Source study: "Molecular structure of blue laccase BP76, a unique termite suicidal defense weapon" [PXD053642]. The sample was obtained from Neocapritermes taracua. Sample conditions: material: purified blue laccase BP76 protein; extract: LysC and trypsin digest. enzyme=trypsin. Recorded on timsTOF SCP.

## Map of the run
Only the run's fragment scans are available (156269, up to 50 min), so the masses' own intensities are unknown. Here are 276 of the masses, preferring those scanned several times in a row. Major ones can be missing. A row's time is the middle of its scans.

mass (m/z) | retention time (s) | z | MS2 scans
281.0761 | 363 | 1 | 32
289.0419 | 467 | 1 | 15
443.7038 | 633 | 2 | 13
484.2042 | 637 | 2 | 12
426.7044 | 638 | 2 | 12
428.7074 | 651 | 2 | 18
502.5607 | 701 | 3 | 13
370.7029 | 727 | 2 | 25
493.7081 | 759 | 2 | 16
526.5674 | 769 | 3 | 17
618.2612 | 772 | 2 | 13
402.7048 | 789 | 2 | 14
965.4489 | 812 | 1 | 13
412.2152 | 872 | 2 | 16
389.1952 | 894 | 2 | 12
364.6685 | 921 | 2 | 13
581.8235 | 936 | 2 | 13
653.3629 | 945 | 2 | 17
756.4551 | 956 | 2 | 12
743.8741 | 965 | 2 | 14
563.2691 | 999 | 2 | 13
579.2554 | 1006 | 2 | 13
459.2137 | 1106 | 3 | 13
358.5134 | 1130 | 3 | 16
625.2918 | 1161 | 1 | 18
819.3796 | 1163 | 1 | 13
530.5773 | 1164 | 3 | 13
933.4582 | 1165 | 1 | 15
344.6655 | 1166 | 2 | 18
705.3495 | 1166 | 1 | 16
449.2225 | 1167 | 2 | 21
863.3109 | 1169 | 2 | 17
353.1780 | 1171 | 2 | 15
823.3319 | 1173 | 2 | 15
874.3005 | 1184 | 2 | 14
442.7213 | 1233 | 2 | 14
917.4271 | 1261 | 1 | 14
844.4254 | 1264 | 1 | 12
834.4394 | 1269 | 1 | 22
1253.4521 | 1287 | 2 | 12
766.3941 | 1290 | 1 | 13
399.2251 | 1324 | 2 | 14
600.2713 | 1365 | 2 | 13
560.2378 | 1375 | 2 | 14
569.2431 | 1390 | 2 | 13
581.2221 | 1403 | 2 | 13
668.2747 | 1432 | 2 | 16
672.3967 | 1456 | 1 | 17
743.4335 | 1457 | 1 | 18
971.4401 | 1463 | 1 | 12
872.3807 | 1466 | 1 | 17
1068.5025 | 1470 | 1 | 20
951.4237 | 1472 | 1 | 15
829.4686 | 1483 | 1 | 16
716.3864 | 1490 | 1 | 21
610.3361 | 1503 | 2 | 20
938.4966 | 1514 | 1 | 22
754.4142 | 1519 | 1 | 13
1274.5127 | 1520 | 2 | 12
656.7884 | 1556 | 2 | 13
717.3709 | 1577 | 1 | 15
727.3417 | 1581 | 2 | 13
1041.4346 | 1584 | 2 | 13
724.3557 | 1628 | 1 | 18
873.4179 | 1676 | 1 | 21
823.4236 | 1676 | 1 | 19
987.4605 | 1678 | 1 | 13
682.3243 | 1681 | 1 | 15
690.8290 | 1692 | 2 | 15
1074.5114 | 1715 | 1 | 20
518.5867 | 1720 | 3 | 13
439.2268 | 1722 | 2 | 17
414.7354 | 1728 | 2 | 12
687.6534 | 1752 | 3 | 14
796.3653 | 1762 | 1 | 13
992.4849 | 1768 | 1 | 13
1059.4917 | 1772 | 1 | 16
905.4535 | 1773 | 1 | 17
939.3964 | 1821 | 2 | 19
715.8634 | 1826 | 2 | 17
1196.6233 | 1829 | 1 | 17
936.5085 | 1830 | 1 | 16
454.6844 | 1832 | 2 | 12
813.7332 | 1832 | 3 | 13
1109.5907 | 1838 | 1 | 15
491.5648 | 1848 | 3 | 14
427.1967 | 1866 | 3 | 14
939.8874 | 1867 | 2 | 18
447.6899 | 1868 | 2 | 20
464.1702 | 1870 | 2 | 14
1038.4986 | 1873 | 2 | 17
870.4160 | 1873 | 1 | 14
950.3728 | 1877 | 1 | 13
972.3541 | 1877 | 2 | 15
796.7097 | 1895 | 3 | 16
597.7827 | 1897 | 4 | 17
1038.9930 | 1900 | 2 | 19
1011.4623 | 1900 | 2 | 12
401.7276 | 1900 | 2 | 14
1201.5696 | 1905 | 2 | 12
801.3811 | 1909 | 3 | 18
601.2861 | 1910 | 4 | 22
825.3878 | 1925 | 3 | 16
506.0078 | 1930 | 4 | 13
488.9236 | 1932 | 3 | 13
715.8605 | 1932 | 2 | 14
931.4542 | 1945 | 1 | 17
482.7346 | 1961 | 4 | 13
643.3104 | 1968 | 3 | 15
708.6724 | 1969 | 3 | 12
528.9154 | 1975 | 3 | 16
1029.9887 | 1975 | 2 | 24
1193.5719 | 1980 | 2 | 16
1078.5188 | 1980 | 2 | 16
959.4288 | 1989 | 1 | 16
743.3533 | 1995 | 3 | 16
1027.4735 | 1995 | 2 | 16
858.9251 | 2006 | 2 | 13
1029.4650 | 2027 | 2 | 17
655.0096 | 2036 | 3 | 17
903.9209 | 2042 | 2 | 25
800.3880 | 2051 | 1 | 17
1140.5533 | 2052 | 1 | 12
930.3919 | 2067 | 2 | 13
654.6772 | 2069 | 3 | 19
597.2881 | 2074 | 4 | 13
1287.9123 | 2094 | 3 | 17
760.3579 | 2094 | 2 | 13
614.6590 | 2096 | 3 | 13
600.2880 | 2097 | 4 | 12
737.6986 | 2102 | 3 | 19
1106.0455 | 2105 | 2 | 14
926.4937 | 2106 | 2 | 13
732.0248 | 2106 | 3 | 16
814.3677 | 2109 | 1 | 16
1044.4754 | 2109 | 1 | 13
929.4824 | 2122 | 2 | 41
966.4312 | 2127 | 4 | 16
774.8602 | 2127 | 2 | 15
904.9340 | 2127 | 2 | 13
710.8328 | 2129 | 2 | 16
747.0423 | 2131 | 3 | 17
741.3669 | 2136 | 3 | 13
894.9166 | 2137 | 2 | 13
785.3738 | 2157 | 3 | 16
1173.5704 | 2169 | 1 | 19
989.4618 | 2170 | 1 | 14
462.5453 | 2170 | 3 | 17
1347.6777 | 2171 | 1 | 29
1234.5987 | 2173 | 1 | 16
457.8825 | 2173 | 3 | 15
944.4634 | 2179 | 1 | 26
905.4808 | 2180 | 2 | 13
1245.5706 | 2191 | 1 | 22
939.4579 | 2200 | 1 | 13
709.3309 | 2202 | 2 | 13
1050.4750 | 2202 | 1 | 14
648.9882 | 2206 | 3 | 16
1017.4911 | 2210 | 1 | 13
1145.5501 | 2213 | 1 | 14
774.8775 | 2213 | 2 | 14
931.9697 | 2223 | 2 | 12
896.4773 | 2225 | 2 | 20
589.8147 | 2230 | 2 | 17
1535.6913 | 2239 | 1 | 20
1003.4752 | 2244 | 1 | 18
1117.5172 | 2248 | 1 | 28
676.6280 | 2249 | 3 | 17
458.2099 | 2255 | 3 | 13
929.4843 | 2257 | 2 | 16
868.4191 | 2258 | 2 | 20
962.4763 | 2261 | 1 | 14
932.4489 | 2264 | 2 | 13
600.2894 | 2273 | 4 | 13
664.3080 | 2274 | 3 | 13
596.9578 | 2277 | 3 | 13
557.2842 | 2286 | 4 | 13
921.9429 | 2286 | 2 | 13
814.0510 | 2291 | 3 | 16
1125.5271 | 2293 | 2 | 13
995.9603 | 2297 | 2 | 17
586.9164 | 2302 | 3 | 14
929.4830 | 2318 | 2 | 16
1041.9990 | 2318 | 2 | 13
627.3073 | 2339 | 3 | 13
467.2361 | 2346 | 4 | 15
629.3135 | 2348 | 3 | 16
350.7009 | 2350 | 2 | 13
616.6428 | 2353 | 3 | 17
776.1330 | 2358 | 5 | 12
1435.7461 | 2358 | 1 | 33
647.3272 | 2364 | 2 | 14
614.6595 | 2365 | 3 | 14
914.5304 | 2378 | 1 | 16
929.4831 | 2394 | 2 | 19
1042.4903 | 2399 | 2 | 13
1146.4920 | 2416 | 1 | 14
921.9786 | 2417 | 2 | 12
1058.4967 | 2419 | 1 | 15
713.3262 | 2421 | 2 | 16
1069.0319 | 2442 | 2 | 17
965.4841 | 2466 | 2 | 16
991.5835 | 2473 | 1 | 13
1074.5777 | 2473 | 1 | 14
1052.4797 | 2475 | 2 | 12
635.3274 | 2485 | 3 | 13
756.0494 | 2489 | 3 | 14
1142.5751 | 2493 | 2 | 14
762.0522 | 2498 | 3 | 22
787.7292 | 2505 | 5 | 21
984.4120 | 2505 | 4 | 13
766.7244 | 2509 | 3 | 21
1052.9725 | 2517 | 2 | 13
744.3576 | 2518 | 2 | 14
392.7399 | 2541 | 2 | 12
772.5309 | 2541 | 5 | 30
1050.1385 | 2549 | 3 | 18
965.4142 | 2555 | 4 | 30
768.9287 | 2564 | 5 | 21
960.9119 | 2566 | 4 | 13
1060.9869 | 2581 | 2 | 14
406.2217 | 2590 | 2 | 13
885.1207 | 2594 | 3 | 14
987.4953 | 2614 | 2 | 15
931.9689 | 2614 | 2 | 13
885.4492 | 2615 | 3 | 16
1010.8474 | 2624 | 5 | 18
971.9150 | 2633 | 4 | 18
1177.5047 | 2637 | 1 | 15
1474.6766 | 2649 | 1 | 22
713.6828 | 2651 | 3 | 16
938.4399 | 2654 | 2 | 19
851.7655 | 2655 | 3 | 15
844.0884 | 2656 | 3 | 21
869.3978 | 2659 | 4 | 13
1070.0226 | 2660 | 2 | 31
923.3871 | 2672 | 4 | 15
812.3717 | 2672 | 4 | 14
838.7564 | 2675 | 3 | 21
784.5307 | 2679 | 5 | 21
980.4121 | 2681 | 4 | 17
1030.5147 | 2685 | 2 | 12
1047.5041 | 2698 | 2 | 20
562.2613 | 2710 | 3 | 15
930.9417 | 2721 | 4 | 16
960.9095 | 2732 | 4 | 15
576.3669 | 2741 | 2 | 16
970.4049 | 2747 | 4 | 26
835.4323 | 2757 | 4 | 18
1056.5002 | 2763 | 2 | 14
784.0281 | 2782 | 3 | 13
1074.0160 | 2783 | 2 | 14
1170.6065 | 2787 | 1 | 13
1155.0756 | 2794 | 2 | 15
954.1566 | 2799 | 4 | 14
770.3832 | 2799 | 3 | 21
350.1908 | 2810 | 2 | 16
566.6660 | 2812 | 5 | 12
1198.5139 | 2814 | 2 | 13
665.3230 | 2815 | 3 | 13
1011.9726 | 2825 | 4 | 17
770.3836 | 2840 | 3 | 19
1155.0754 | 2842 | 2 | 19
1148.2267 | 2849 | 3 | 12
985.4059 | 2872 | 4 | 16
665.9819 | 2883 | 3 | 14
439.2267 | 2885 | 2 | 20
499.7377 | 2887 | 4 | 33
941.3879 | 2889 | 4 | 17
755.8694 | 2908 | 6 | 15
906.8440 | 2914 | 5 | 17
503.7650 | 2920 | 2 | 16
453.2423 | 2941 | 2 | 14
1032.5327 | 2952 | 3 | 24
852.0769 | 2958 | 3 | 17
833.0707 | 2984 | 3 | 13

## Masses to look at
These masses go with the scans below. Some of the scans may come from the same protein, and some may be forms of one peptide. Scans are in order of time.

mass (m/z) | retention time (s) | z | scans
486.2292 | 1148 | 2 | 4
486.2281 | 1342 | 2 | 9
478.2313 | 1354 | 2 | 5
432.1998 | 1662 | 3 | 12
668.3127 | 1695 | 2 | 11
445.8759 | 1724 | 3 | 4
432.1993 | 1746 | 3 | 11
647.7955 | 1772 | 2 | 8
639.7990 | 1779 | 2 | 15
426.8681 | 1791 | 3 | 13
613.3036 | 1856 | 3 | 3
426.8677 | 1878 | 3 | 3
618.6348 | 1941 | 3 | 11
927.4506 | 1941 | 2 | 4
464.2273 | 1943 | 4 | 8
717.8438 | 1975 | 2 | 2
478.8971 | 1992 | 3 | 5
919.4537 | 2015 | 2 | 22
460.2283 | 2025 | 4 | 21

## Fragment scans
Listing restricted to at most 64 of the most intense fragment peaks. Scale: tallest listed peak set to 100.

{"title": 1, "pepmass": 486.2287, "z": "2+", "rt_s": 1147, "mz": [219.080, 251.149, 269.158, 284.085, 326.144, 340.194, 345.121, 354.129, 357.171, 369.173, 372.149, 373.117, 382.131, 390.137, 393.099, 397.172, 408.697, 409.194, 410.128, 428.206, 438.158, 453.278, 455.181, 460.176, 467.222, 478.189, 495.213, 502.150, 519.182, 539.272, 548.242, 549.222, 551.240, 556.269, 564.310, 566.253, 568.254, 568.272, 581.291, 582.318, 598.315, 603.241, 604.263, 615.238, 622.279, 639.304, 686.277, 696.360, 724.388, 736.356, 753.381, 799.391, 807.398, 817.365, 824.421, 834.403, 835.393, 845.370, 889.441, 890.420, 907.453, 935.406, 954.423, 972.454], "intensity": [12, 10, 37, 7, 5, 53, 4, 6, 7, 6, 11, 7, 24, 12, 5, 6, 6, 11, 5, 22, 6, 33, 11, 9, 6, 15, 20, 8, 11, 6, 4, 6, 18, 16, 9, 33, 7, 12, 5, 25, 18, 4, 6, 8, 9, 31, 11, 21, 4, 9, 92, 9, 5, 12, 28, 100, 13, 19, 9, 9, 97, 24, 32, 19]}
Ranking:
1. M(ox)AGNELAIH [99%]
Source protein: Laccase BP76 (A0A0S3AND7, Neocapritermes taracua)
Assigned peaks: 219.080 [b2]; 251.149 [y2-H2O]; 269.158 [y2]; 326.144 [b4-CH4SO]; 340.194 [y3]; 357.171 [internal NEL]; 372.149 [internal AGNE]; 373.117 [b4-NH3]; 390.137 [b4]; 453.278 [y4]; 455.181 [b5-CH4SO]; 502.150 [b5-NH3]; 519.182 [b5]; 564.310 [y5-H2O]; 582.318 [y5]; 615.238 [b6-NH3]; 639.304 [b7-CH4SO]; 686.277 [b7-NH3]; 696.360 [y6]; 736.356 [y7-NH3]; 753.381 [y7]; 807.398 [y8-NH3]; 824.421 [y8]

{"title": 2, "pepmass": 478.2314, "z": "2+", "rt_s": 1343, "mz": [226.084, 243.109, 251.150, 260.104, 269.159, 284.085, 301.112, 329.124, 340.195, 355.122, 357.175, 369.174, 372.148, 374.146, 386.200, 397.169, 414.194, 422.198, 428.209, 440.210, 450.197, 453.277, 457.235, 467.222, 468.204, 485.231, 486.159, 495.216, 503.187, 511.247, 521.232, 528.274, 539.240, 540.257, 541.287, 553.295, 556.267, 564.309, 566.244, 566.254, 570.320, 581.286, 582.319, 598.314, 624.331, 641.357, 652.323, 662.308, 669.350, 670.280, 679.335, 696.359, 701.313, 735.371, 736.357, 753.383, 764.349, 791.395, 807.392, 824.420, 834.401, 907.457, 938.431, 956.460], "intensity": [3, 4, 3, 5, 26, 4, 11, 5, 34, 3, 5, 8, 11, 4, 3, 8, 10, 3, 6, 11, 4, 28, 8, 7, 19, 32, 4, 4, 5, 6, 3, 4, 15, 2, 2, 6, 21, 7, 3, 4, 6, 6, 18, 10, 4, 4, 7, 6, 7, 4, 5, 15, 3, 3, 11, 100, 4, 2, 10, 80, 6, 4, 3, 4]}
Against scan 1, this peptide measures about 15.99 Da lighter. Recurring here: scan 1's y2, y3, y4, y5, y6, y7 and y8. Shifted by that mass: that scan's b4 to 374.146, b5 to 503.187.
Ranking:
1. MAGNELAIH [99%]
Source protein: Laccase BP76 (A0A0S3AND7, Neocapritermes taracua)
Assigned peaks: 251.150 [y2-H2O]; 260.104 [b3]; 269.159 [y2]; 301.112 [internal GNE]; 340.195 [y3]; 357.175 [internal NEL]; 372.148 [internal AGNE]; 374.146 [b4]; 414.194 [internal GNEL]; 428.209 [internal NELA]; 453.277 [y4]; 486.159 [b5-NH3]; 503.187 [b5]; 564.309 [y5-H2O]; 582.319 [y5]; 670.280 [b7-NH3]; 679.335 [y6-NH3]; 696.359 [y6]; 735.371 [y7-H2O]; 736.357 [y7-NH3]; 753.383 [y7]; 807.392 [y8-NH3]; 824.420 [y8]

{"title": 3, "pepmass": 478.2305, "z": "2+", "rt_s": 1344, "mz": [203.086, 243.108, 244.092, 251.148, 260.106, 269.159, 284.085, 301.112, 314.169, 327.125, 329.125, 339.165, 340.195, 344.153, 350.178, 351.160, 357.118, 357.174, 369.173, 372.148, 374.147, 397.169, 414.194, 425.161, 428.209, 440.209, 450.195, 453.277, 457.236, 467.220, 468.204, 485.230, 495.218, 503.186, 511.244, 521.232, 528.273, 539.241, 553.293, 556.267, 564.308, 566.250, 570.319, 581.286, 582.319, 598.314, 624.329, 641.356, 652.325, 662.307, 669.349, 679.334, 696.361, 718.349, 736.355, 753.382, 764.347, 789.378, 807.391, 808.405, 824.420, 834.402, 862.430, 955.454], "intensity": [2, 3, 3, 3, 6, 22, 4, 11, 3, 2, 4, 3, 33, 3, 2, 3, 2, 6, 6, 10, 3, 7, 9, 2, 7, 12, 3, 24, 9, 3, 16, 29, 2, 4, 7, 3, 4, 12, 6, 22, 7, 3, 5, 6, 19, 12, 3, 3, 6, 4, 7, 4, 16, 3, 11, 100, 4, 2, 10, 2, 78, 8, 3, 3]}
The same precursor as scan 2 and at about the same time. Recurring here: scan 2's b5, y2, y3, y4, y5, y6, y7 and y8.
Ranking:
1. MAGNELAIH [99%]
Source protein: Laccase BP76 (A0A0S3AND7, Neocapritermes taracua)
Assigned peaks: 203.086 [b2]; 243.108 [internal AGN]; 244.092 [internal NE]; 251.148 [y2-H2O]; 260.106 [b3]; 269.159 [y2]; 301.112 [internal GNE]; 314.169 [internal ELA]; 339.165 [internal NEL-H2O]; 340.195 [y3]; 357.118 [b4-NH3]; 357.174 [internal NEL]; 372.148 [internal AGNE]; 374.147 [b4]; 414.194 [internal GNEL]; 428.209 [internal NELA]; 453.277 [y4]; 503.186 [b5]; 564.308 [y5-H2O]; 582.319 [y5]; 679.334 [y6-NH3]; 696.361 [y6]; 736.355 [y7-NH3]; 753.382 [y7]; 807.391 [y8-NH3]; 824.420 [y8]; 955.454 [p]

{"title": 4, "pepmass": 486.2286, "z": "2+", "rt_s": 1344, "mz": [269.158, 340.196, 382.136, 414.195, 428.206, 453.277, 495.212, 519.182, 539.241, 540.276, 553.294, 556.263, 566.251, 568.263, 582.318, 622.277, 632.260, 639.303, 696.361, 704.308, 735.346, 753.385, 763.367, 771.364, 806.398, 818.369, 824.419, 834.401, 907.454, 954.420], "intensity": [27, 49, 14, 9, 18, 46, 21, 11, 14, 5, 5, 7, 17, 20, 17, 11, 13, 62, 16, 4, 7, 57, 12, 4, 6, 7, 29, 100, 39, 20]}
The same precursor as scan 1, but 3 min later. Shared peaks include that scan's b5, y2, y3, y4, y5, y6, y7 and y8.
Ranking:
1. M(ox)AGNELAIH [99%]
Source protein: Laccase BP76 (A0A0S3AND7, Neocapritermes taracua)
Assigned peaks: 269.158 [y2]; 340.196 [y3]; 414.195 [internal GNEL]; 453.277 [y4]; 519.182 [b5]; 568.263 [b6-CH4SO]; 582.318 [y5]; 632.260 [b6]; 639.303 [b7-CH4SO]; 696.361 [y6]; 753.385 [y7]; 824.419 [y8]

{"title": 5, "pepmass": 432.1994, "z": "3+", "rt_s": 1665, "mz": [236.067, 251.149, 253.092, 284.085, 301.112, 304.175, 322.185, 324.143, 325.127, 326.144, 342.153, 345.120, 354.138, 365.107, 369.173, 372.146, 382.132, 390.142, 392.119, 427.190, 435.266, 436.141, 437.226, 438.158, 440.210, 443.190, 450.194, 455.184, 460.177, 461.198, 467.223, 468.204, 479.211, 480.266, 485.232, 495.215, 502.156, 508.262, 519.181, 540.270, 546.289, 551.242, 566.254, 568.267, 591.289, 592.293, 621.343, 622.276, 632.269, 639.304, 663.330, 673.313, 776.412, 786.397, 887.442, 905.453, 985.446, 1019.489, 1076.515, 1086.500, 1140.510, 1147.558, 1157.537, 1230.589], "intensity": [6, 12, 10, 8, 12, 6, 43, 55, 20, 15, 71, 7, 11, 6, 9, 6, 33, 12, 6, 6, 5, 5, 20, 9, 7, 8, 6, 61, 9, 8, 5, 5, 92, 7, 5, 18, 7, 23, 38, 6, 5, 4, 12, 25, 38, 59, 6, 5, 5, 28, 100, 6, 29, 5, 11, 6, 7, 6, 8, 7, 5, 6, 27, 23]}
Relative to scan 1, this peptide measures about 323.13 Da heavier. The peaks in common include that scan's b4 and b5. Shifted by that mass: scan 1's y2 to 592.293 (y4 here), y3 to 663.330 (y5 here), y4 to 776.412 (y6 here), y5 to 905.453 (y7 here), y6 to 1019.489 (y8 here).
Ranking:
1. M(ox)AGNELAIHWH [99%]
Source protein: Laccase BP76 (A0A0S3AND7, Neocapritermes taracua)
Assigned peaks: 301.112 [internal GNE]; 322.185 [internal AIH]; 324.143 [y2-H2O]; 326.144 [b4-CH4SO]; 342.153 [y2]; 372.146 [internal AGNE]; 390.142 [b4]; 435.266 [internal LAIH]; 437.226 [internal IHW]; 455.184 [b5-CH4SO]; 461.198 [y3-H2O]; 479.211 [y3]; 502.156 [b5-NH3]; 508.262 [internal AIHW]; 519.181 [b5]; 568.267 [b6-CH4SO]; 592.293 [y4]; 632.269 [b6]; 639.304 [b7-CH4SO]; 663.330 [y5]; 776.412 [y6]; 887.442 [y7-H2O]; 905.453 [y7]; 1019.489 [y8]; 1076.515 [y9]; 1147.558 [y10]

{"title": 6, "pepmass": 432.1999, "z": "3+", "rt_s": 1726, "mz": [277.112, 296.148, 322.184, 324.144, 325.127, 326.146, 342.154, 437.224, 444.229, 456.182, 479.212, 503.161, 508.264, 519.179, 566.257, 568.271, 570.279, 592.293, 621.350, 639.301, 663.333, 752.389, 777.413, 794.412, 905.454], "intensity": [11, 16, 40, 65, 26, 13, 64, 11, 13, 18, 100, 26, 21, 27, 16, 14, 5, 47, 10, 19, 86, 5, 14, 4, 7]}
Same precursor as scan 5. Shared peaks include scan 5's b5, y2, y3, y4, y5 and y7.
Ranking:
1. M(ox)AGNELAIHWH [99%]
Source protein: Laccase BP76 (A0A0S3AND7, Neocapritermes taracua)
Assigned peaks: 322.184 [internal AIH]; 324.144 [y2-H2O]; 326.146 [b4-CH4SO]; 342.154 [y2]; 437.224 [internal IHW]; 444.229 [y7-H2O^2]; 479.212 [y3]; 508.264 [internal AIHW]; 519.179 [b5]; 568.271 [b6-CH4SO]; 592.293 [y4]; 639.301 [b7-CH4SO]; 663.333 [y5]; 752.389 [b8-CH4SO]; 905.454 [y7]

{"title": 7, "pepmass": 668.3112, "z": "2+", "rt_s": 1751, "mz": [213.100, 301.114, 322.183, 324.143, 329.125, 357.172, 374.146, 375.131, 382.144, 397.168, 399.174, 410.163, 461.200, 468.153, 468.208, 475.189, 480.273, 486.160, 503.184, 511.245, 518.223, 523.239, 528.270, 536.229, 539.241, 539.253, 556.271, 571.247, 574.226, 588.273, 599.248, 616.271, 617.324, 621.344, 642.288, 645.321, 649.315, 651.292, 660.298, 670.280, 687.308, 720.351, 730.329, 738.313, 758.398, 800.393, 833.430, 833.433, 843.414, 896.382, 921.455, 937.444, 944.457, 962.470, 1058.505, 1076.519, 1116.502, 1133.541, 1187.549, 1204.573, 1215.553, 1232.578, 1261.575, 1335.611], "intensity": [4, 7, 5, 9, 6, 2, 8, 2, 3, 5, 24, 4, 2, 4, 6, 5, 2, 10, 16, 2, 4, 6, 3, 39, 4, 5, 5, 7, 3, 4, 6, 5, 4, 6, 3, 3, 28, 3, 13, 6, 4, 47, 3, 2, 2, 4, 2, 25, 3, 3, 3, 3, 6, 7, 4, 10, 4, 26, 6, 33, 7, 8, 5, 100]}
Relative to scan 2, the neutral mass is about 380.16 Da heavier. Shared peaks include scan 2's b4 and b5. Shifted by that mass: that scan's y2 to 649.315 (y5 here), y3 to 720.351 (y6 here), y4 to 833.433 (y7 here), y5 to 962.470 (y8 here), y6 to 1076.519 (y9 here).
Ranking:
1. MAGNELAIHWHG [99%]
Source protein: Laccase BP76 (A0A0S3AND7, Neocapritermes taracua)
Assigned peaks: 301.114 [internal GNE]; 322.183 [internal AIH]; 324.143 [internal HW]; 357.172 [internal NEL]; 374.146 [b4]; 399.174 [y3]; 461.200 [internal HWH]; 475.189 [a5]; 486.160 [b5-NH3]; 503.184 [b5]; 518.223 [y4-H2O]; 536.229 [y4]; 588.273 [a6]; 599.248 [b6-NH3]; 616.271 [b6]; 649.315 [y5]; 670.280 [b7-NH3]; 687.308 [b7]; 720.351 [y6]; 800.393 [b8]; 833.433 [y7]; 937.444 [b9]; 944.457 [y8-H2O]; 962.470 [y8]; 1058.505 [y9-H2O]; 1076.519 [y9]; 1116.502 [y10-NH3]; 1133.541 [y10]; 1187.549 [y11-NH3]; 1204.573 [y11]; 1335.611 [p]

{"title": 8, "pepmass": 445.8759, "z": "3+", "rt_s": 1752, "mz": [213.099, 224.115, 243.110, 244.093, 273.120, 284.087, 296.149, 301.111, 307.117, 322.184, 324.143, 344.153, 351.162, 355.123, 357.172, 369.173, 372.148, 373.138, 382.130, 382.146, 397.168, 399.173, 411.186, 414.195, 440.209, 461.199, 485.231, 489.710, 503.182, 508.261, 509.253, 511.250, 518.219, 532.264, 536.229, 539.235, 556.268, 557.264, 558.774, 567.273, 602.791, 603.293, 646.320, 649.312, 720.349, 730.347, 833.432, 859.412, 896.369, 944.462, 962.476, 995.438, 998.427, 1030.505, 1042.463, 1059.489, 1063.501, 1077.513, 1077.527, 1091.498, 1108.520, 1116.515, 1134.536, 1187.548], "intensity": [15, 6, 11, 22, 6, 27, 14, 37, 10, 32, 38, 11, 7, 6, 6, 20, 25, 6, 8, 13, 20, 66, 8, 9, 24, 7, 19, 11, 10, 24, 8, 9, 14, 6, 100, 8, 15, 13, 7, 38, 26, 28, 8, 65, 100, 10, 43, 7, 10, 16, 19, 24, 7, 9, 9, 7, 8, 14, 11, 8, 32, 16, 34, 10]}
Same neutral mass as scan 7, in a different charge state and at about the same time. The peaks in common include scan 7's b5, y3, y4, y5, y6, y7 and y8.
Ranking:
1. MAGNELAIHWHG [99%]
Source protein: Laccase BP76 (A0A0S3AND7, Neocapritermes taracua)
Assigned peaks: 213.099 [y2]; 296.149 [internal HW-CO]; 301.111 [internal GNE]; 322.184 [internal AIH]; 324.143 [internal HW]; 357.172 [internal NEL]; 372.148 [internal AGNE]; 399.173 [y3]; 414.195 [internal GNEL]; 461.199 [internal HWH]; 503.182 [b5]; 508.261 [internal AIHW]; 518.219 [y4-H2O]; 536.229 [y4]; 567.273 [y10^2]; 602.791 [y11^2]; 603.293 [y11^2+i]; 649.312 [y5]; 720.349 [y6]; 833.432 [y7]; 944.462 [y8-H2O]; 962.476 [y8]; 1059.489 [y9-NH3]; 1116.515 [y10-NH3]; 1187.548 [y11-NH3]

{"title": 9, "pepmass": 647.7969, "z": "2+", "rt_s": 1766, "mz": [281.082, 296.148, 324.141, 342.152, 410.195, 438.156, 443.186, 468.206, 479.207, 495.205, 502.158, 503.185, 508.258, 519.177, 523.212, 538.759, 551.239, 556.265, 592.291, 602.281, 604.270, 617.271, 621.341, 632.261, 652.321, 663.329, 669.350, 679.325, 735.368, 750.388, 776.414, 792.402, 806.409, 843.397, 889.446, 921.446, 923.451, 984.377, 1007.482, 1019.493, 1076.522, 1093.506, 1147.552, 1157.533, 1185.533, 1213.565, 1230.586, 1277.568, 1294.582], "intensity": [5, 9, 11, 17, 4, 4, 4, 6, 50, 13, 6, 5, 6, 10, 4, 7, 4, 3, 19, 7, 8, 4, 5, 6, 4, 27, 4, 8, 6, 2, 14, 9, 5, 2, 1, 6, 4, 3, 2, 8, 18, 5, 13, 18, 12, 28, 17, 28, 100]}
The same neutral mass as scan 6, in a different charge state. Recurring here: scan 6's b5, y2, y3, y4 and y5.
Ranking:
1. M(ox)AGNELAIHWH [99%]
Source protein: Laccase BP76 (A0A0S3AND7, Neocapritermes taracua)
Assigned peaks: 324.141 [y2-H2O]; 342.152 [y2]; 479.207 [y3]; 502.158 [b5-NH3]; 508.258 [internal AIHW]; 519.177 [b5]; 538.759 [y9^2]; 592.291 [y4]; 604.270 [a6]; 632.261 [b6]; 663.329 [y5]; 776.414 [y6]; 889.446 [b9-CH4SO]; 1019.493 [y8]; 1076.522 [y9]; 1147.552 [y10]; 1294.582 [p]

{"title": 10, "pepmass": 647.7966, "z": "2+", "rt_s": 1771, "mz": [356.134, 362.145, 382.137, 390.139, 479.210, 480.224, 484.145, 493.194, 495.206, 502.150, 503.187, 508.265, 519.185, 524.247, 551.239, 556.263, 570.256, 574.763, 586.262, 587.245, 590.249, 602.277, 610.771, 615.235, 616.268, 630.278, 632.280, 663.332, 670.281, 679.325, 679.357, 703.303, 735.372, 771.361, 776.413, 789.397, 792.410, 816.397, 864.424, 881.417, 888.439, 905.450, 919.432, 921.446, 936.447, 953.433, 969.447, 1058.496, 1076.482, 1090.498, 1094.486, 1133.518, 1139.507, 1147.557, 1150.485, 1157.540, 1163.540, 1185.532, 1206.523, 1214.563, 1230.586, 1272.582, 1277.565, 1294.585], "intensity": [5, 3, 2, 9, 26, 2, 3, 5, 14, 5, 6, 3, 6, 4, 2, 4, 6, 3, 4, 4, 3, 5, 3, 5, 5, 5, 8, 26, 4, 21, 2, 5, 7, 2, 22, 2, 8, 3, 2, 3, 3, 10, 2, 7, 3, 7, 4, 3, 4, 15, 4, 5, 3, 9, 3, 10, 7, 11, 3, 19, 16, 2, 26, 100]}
The same precursor as scan 9 and at about the same time. Shared peaks include that scan's b5, y3, y5, y6 and y10.
Ranking:
1. M(ox)AGNELAIHWH [99%]
Source protein: Laccase BP76 (A0A0S3AND7, Neocapritermes taracua)
Assigned peaks: 362.145 [a4]; 390.139 [b4]; 479.210 [y3]; 502.150 [b5-NH3]; 508.265 [internal AIHW]; 519.185 [b5]; 570.256 [b10^2]; 615.235 [b6-NH3]; 632.280 [b6]; 663.332 [y5]; 703.303 [b7]; 776.413 [y6]; 816.397 [b8]; 905.450 [y7]; 953.433 [b9]; 1058.496 [y9-H2O]; 1139.507 [b10]; 1147.557 [y10]; 1294.585 [p]

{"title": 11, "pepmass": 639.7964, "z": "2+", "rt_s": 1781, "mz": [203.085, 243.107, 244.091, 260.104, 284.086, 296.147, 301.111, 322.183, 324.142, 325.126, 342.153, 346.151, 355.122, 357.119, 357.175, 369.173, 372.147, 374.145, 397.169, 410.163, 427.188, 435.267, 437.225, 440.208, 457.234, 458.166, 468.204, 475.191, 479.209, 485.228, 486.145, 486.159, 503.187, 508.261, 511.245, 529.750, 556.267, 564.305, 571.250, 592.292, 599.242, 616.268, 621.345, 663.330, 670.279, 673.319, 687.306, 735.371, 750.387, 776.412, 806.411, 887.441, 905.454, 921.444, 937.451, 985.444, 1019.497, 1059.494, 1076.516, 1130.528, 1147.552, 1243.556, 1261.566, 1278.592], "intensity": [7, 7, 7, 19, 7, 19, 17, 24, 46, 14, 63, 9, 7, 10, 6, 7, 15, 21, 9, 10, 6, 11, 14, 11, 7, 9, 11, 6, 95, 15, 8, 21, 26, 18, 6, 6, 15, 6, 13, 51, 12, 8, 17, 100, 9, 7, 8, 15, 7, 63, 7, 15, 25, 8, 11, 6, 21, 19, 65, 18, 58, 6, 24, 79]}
Relative to scan 5, the neutral mass is about 16.00 Da lighter. The peaks in common include scan 5's y3, y4, y5, y6, y7, y8, y9 and y10. Shifted by that mass: that scan's b4 to 374.145, b5 to 503.187, b6 to 616.268.
Ranking:
1. MAGNELAIHWH [99%]
Source protein: Laccase BP76 (A0A0S3AND7, Neocapritermes taracua)
Assigned peaks: 203.085 [b2]; 243.107 [internal AGN]; 244.091 [internal NE]; 260.104 [b3]; 301.111 [internal GNE]; 322.183 [internal AIH]; 324.142 [y2-H2O]; 342.153 [y2]; 346.151 [a4]; 357.119 [b4-NH3]; 357.175 [internal NEL]; 372.147 [internal AGNE]; 374.145 [b4]; 435.267 [internal LAIH]; 437.225 [internal IHW]; 475.191 [a5]; 479.209 [y3]; 486.159 [b5-NH3]; 503.187 [b5]; 508.261 [internal AIHW]; 592.292 [y4]; 599.242 [b6-NH3]; 616.268 [b6]; 663.330 [y5]; 670.279 [b7-NH3]; 687.306 [b7]; 776.412 [y6]; 887.441 [y7-H2O]; 905.454 [y7]; 937.451 [b9]; 1019.497 [y8]; 1059.494 [y9-NH3]; 1076.516 [y9]; 1130.528 [y10-NH3]; 1147.552 [y10]; 1278.592 [p]

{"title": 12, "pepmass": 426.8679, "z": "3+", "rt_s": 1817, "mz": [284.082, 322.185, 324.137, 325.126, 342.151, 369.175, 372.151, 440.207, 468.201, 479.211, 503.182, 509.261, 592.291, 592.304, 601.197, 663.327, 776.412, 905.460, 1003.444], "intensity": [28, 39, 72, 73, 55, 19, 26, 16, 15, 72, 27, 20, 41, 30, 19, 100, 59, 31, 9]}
Same neutral mass as scan 11, in a different charge state. The peaks in common include that scan's b5, y2, y3, y4, y5, y6 and y7.
Ranking:
1. MAGNELAIHWH [99%]
Source protein: Laccase BP76 (A0A0S3AND7, Neocapritermes taracua)
Assigned peaks: 322.185 [internal AIH]; 342.151 [y2]; 479.211 [y3]; 503.182 [b5]; 592.304 [y4]; 663.327 [y5]; 776.412 [y6]; 905.460 [y7]

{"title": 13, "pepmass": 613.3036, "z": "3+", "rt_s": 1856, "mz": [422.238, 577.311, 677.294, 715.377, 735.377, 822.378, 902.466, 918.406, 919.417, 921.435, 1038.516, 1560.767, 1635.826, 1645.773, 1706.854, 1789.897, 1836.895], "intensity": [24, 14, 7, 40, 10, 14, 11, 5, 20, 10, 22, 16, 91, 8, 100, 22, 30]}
Compared with scan 7, the neutral mass is about 502.28 Da heavier. Shifted by that mass: that scan's y4 to 1038.516 (y8 here), y10 to 1635.826 (y14 here), y11 to 1706.854 (y15 here).
Ranking:
1. MAGNELAIHWHGVFQK [90%]
Source protein: Laccase BP76 (A0A0S3AND7, Neocapritermes taracua)
Assigned peaks: 422.238 [y3]; 715.377 [y6]; 1038.516 [y8]; 1560.767 [y13-H2O]; 1635.826 [y14]; 1706.854 [y15]

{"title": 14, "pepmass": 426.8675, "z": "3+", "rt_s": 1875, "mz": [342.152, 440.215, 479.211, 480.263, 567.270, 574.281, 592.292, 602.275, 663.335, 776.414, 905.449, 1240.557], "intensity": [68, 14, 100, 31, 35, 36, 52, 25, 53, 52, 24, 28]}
The same precursor as scan 12. Shared peaks include scan 12's y2, y3, y4, y5, y6 and y7.
Ranking:
1. MAGNELAIHWH [99%]
Source protein: Laccase BP76 (A0A0S3AND7, Neocapritermes taracua)
Assigned peaks: 342.152 [y2]; 479.211 [y3]; 574.281 [y10^2]; 592.292 [y4]; 663.335 [y5]; 776.414 [y6]; 905.449 [y7]

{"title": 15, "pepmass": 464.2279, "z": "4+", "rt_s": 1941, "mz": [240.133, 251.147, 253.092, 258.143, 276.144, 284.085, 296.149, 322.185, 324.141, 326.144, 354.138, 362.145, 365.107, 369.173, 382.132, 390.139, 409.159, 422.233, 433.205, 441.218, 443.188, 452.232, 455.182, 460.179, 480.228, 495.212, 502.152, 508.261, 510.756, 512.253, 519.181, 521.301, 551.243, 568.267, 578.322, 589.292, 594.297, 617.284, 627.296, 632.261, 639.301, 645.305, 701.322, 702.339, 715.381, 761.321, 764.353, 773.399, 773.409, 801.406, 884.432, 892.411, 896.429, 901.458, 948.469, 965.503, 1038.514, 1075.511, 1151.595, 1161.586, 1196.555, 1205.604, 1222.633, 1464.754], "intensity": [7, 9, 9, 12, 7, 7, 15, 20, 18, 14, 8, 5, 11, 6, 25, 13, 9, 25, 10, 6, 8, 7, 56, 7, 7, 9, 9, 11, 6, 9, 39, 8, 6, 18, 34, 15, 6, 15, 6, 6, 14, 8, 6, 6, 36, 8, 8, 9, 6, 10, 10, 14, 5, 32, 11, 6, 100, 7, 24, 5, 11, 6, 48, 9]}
Compared with scan 13, this peptide measures about 15.99 Da heavier. The peaks in common include that scan's y3, y6 and y8.
Ranking:
1. M(ox)AGNELAIHWHGVFQK [99%]
Source protein: Laccase BP76 (A0A0S3AND7, Neocapritermes taracua)
Assigned peaks: 251.147 [internal IH]; 258.143 [y2-NH3]; 296.149 [internal HW-CO]; 322.185 [internal AIH]; 324.141 [internal HW]; 326.144 [b4-CH4SO]; 362.145 [a4]; 390.139 [b4]; 422.233 [y3]; 441.218 [internal HGVF]; 455.182 [b5-CH4SO]; 480.228 [internal WHGV]; 502.152 [b5-NH3]; 508.261 [internal AIHW]; 519.181 [b5]; 521.301 [y4]; 568.267 [b6-CH4SO]; 578.322 [y5]; 632.261 [b6]; 639.301 [b7-CH4SO]; 715.381 [y6]; 884.432 [y7-NH3]; 901.458 [y7]; 1038.514 [y8]; 1075.511 [b10-CH4SO]; 1151.595 [y9]; 1205.604 [y10-NH3]; 1222.633 [y10]; 1464.754 [y12]

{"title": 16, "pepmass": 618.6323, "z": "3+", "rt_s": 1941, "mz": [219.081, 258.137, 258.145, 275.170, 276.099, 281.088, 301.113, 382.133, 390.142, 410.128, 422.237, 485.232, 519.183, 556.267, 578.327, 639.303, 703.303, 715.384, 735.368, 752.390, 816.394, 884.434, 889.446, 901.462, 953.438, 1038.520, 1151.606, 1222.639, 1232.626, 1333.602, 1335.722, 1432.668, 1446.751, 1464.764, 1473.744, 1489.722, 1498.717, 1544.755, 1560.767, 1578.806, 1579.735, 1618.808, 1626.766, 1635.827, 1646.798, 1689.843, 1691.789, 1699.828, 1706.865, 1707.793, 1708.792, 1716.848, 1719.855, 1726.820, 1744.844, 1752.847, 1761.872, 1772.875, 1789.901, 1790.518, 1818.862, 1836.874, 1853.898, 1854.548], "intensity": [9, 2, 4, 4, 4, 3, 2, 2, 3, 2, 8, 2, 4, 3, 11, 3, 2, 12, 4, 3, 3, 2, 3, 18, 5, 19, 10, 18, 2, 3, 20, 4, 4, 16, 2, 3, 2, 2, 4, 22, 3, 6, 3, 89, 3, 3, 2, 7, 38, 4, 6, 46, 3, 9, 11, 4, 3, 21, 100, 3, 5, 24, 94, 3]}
Same neutral mass as scan 15, in a different charge state and at about the same time. Shared peaks include scan 15's y3, y5, y6, y7, y8, y9, y10 and y12.
Ranking:
1. M(ox)AGNELAIHWHGVFQK [99%]
Source protein: Laccase BP76 (A0A0S3AND7, Neocapritermes taracua)
Assigned peaks: 219.081 [b2]; 258.145 [y2-NH3]; 275.170 [y2]; 276.099 [b3]; 301.113 [internal GNE]; 390.142 [b4]; 422.237 [y3]; 519.183 [b5]; 578.327 [y5]; 639.303 [b7-CH4SO]; 703.303 [b7]; 715.384 [y6]; 752.390 [b8-CH4SO]; 816.394 [b8]; 884.434 [y7-NH3]; 889.446 [b9-CH4SO]; 901.462 [y7]; 953.438 [b9]; 1038.520 [y8]; 1151.606 [y9]; 1222.639 [y10]; 1333.602 [b12]; 1335.722 [y11]; 1432.668 [b13]; 1446.751 [y12-H2O]; 1464.764 [y12]; 1578.806 [y13]; 1579.735 [b14]; 1618.808 [y14-NH3]; 1635.827 [y14]; 1689.843 [y15-NH3]; 1706.865 [y15]; 1707.793 [b15]; 1708.792 [b15+i]; 1853.898 [p]

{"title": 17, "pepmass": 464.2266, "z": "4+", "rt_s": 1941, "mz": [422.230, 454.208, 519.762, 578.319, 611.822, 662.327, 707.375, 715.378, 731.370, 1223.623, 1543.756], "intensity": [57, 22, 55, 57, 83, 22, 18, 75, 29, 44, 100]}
Ranking:
1. M(ox)AGNELAIHWHGVFQK [90%]
Source protein: Laccase BP76 (A0A0S3AND7, Neocapritermes taracua)
Assigned peaks: 519.762 [y8^2]; 578.319 [y5]; 611.822 [y10^2]; 715.378 [y6]

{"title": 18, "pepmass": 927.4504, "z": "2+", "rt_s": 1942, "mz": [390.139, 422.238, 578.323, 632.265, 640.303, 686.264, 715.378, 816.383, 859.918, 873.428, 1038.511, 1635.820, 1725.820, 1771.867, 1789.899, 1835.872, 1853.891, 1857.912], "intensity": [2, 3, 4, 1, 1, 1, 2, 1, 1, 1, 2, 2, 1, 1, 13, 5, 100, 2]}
The same neutral mass as scan 15, in a different charge state and at about the same time. The peaks in common include that scan's b4, b6, y3, y5, y6 and y8.
Ranking:
1. M(ox)AGNELAIHWHGVFQK [90%]
Source protein: Laccase BP76 (A0A0S3AND7, Neocapritermes taracua)
Assigned peaks: 390.139 [b4]; 422.238 [y3]; 578.323 [y5]; 632.265 [b6]; 715.378 [y6]; 816.383 [b8]; 1038.511 [y8]; 1635.820 [y14]; 1853.891 [p]

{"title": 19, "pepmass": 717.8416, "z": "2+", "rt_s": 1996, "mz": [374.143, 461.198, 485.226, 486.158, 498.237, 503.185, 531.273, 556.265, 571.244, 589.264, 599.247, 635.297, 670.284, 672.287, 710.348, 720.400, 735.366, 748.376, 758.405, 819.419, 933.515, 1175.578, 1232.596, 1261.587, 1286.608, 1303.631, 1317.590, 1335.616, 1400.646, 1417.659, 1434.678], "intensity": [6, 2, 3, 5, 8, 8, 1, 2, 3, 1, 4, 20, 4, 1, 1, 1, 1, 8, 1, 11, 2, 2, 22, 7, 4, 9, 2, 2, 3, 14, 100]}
Against scan 7, this peptide measures about 99.06 Da heavier. The peaks in common include scan 7's b4 and b5. Moved by the same mass: scan 7's y3 to 498.237 (y4 here), y4 to 635.297 (y5 here), y5 to 748.376 (y6 here), y6 to 819.419 (y7 here), y9 to 1175.578 (y10 here).
Ranking:
1. MAGNELAIHWHGV [99%]
Source protein: Laccase BP76 (A0A0S3AND7, Neocapritermes taracua)
Assigned peaks: 374.143 [b4]; 461.198 [internal HWH]; 486.158 [b5-NH3]; 498.237 [y4]; 503.185 [b5]; 531.273 [y9^2]; 635.297 [y5]; 748.376 [y6]; 819.419 [y7]; 1175.578 [y10]; 1232.596 [y11]; 1286.608 [y12-NH3]; 1303.631 [y12]; 1317.590 [b12]; 1434.678 [p]

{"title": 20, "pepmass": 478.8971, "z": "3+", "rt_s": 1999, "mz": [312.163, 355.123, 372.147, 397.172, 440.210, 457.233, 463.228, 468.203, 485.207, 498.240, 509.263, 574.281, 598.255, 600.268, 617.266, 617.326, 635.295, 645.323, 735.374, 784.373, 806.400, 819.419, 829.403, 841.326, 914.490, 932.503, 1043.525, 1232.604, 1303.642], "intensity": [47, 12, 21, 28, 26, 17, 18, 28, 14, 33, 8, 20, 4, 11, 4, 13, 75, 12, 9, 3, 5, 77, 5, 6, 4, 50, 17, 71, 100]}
Same neutral mass as scan 19, at another charge and at about the same time. Recurring here: that scan's y4, y5, y7, y11 and y12.
Ranking:
1. MAGNELAIHWHGV [99%]
Source protein: Laccase BP76 (A0A0S3AND7, Neocapritermes taracua)
Assigned peaks: 312.163 [y3]; 372.147 [internal AGNE]; 498.240 [y4]; 574.281 [internal IHWH]; 598.255 [b6-H2O]; 635.295 [y5]; 819.419 [y7]; 932.503 [y8]; 1043.525 [y9-H2O]; 1232.604 [y11]; 1303.642 [y12]

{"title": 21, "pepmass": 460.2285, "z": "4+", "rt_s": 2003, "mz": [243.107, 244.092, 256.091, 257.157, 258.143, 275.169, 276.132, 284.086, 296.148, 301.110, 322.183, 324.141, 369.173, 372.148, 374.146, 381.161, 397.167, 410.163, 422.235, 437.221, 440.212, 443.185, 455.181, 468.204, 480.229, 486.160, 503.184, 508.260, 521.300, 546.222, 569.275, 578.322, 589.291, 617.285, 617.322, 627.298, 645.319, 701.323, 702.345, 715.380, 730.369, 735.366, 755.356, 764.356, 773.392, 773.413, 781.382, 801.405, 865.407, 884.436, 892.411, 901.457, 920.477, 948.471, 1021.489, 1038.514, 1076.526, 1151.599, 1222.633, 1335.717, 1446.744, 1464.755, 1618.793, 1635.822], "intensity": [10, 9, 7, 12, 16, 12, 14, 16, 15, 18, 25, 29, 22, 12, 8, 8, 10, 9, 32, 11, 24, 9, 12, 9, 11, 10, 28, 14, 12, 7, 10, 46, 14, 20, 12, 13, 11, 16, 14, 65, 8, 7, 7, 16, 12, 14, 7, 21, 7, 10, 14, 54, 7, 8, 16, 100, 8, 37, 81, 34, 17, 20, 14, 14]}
The same neutral mass as scan 13, at another charge, but 2 min later. Recurring here: scan 13's y3, y6, y8 and y14.
Ranking:
1. MAGNELAIHWHGVFQK [99%]
Source protein: Laccase BP76 (A0A0S3AND7, Neocapritermes taracua)
Assigned peaks: 243.107 [internal AGN]; 257.157 [y2-H2O]; 258.143 [y2-NH3]; 275.169 [y2]; 276.132 [internal FQ]; 296.148 [internal HW-CO]; 301.110 [internal GNE]; 322.183 [internal AIH]; 324.141 [internal HW]; 372.148 [internal AGNE]; 374.146 [b4]; 381.161 [internal WHG]; 422.235 [y3]; 437.221 [internal IHW]; 480.229 [internal WHGV]; 486.160 [b5-NH3]; 503.184 [b5]; 508.260 [internal AIHW]; 521.300 [y4]; 578.322 [y5]; 715.380 [y6]; 884.436 [y7-NH3]; 901.457 [y7]; 1021.489 [y8-NH3]; 1038.514 [y8]; 1151.599 [y9]; 1222.633 [y10]; 1335.717 [y11]; 1446.744 [y12-H2O]; 1464.755 [y12]; 1618.793 [y14-NH3]; 1635.822 [y14]

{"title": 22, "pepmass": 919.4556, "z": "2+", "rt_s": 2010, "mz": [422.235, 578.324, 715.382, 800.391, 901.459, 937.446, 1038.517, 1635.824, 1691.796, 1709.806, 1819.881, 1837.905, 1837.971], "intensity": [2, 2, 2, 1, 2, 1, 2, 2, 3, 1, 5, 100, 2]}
Same neutral mass as scan 13, in a different charge state, but 3 min later. Shared peaks include scan 13's y3, y6, y8 and y14.
Ranking:
1. MAGNELAIHWHGVFQK [90%]
Source protein: Laccase BP76 (A0A0S3AND7, Neocapritermes taracua)
Assigned peaks: 422.235 [y3]; 578.324 [y5]; 715.382 [y6]; 800.391 [b8]; 901.459 [y7]; 937.446 [b9]; 1038.517 [y8]; 1635.824 [y14]; 1691.796 [b15]; 1837.905 [p]

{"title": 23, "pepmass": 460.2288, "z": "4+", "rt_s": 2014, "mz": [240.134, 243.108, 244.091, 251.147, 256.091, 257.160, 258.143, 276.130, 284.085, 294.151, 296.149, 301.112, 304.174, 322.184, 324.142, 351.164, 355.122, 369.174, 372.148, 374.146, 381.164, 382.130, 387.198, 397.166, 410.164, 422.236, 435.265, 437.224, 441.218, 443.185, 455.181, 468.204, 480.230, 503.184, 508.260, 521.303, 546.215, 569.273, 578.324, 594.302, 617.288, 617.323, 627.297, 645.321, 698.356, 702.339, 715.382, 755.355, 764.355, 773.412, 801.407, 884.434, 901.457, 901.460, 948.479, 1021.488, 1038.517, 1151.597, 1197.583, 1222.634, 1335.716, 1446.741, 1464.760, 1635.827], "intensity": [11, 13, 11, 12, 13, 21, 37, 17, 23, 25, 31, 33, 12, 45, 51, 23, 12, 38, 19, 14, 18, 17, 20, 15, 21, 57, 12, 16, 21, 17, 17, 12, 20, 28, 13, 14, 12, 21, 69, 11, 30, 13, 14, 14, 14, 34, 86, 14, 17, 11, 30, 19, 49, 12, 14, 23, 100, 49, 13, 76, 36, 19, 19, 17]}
Same precursor as scan 21 and at about the same time. The peaks in common include that scan's y6, y7, y8, y9, y10, y11, y12 and y14.
Ranking:
1. MAGNELAIHWHGVFQK [99%]
Source protein: Laccase BP76 (A0A0S3AND7, Neocapritermes taracua)
Assigned peaks: 243.108 [internal AGN]; 244.091 [internal NE]; 251.147 [internal IH]; 257.160 [y2-H2O]; 258.143 [y2-NH3]; 276.130 [internal FQ]; 294.151 [internal HGV]; 296.149 [internal HW-CO]; 301.112 [internal GNE]; 322.184 [internal AIH]; 324.142 [internal HW]; 372.148 [internal AGNE]; 374.146 [b4]; 381.164 [internal WHG]; 422.236 [y3]; 435.265 [internal LAIH]; 437.224 [internal IHW]; 441.218 [internal HGVF]; 480.230 [internal WHGV]; 503.184 [b5]; 508.260 [internal AIHW]; 521.303 [y4]; 578.324 [y5]; 698.356 [y6-NH3]; 715.382 [y6]; 884.434 [y7-NH3]; 901.460 [y7]; 1021.488 [y8-NH3]; 1038.517 [y8]; 1151.597 [y9]; 1222.634 [y10]; 1335.716 [y11]; 1446.741 [y12-H2O]; 1464.760 [y12]; 1635.827 [y14]

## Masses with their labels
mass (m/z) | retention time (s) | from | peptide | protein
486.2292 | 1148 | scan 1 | M(ox)AGNELAIH | Laccase BP76 (A0A0S3AND7)
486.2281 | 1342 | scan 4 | M(ox)AGNELAIH | Laccase BP76 (A0A0S3AND7)
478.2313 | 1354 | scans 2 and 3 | MAGNELAIH | Laccase BP76 (A0A0S3AND7)
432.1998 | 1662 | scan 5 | M(ox)AGNELAIHWH | Laccase BP76 (A0A0S3AND7)
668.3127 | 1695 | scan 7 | MAGNELAIHWHG | Laccase BP76 (A0A0S3AND7)
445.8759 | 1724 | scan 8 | MAGNELAIHWHG | Laccase BP76 (A0A0S3AND7)
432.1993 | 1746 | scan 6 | M(ox)AGNELAIHWH | Laccase BP76 (A0A0S3AND7)
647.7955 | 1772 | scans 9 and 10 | M(ox)AGNELAIHWH | Laccase BP76 (A0A0S3AND7)
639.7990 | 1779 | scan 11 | MAGNELAIHWH | Laccase BP76 (A0A0S3AND7)
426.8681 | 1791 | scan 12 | MAGNELAIHWH | Laccase BP76 (A0A0S3AND7)
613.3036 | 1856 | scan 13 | MAGNELAIHWHGVFQK | Laccase BP76 (A0A0S3AND7)
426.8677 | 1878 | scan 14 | MAGNELAIHWH | Laccase BP76 (A0A0S3AND7)
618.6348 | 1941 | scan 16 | M(ox)AGNELAIHWHGVFQK | Laccase BP76 (A0A0S3AND7)
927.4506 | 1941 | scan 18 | M(ox)AGNELAIHWHGVFQK | Laccase BP76 (A0A0S3AND7)
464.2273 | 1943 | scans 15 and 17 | M(ox)AGNELAIHWHGVFQK | Laccase BP76 (A0A0S3AND7)
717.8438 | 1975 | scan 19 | MAGNELAIHWHGV | Laccase BP76 (A0A0S3AND7)
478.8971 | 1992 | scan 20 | MAGNELAIHWHGV | Laccase BP76 (A0A0S3AND7)
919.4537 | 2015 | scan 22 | MAGNELAIHWHGVFQK | Laccase BP76 (A0A0S3AND7)
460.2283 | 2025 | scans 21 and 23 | MAGNELAIHWHGVFQK | Laccase BP76 (A0A0S3AND7)

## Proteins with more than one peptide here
- Scans 1, 2, 3, 4, 5, 6, 7, 8, 9, 10, 11, 12, 13, 14, 15, 16, 17, 18, 19, 20, 21, 22 and 23: 5 peptides of Laccase BP76 (A0A0S3AND7, Neocapritermes taracua). These scans cover residues 130-145 of its 657 residues.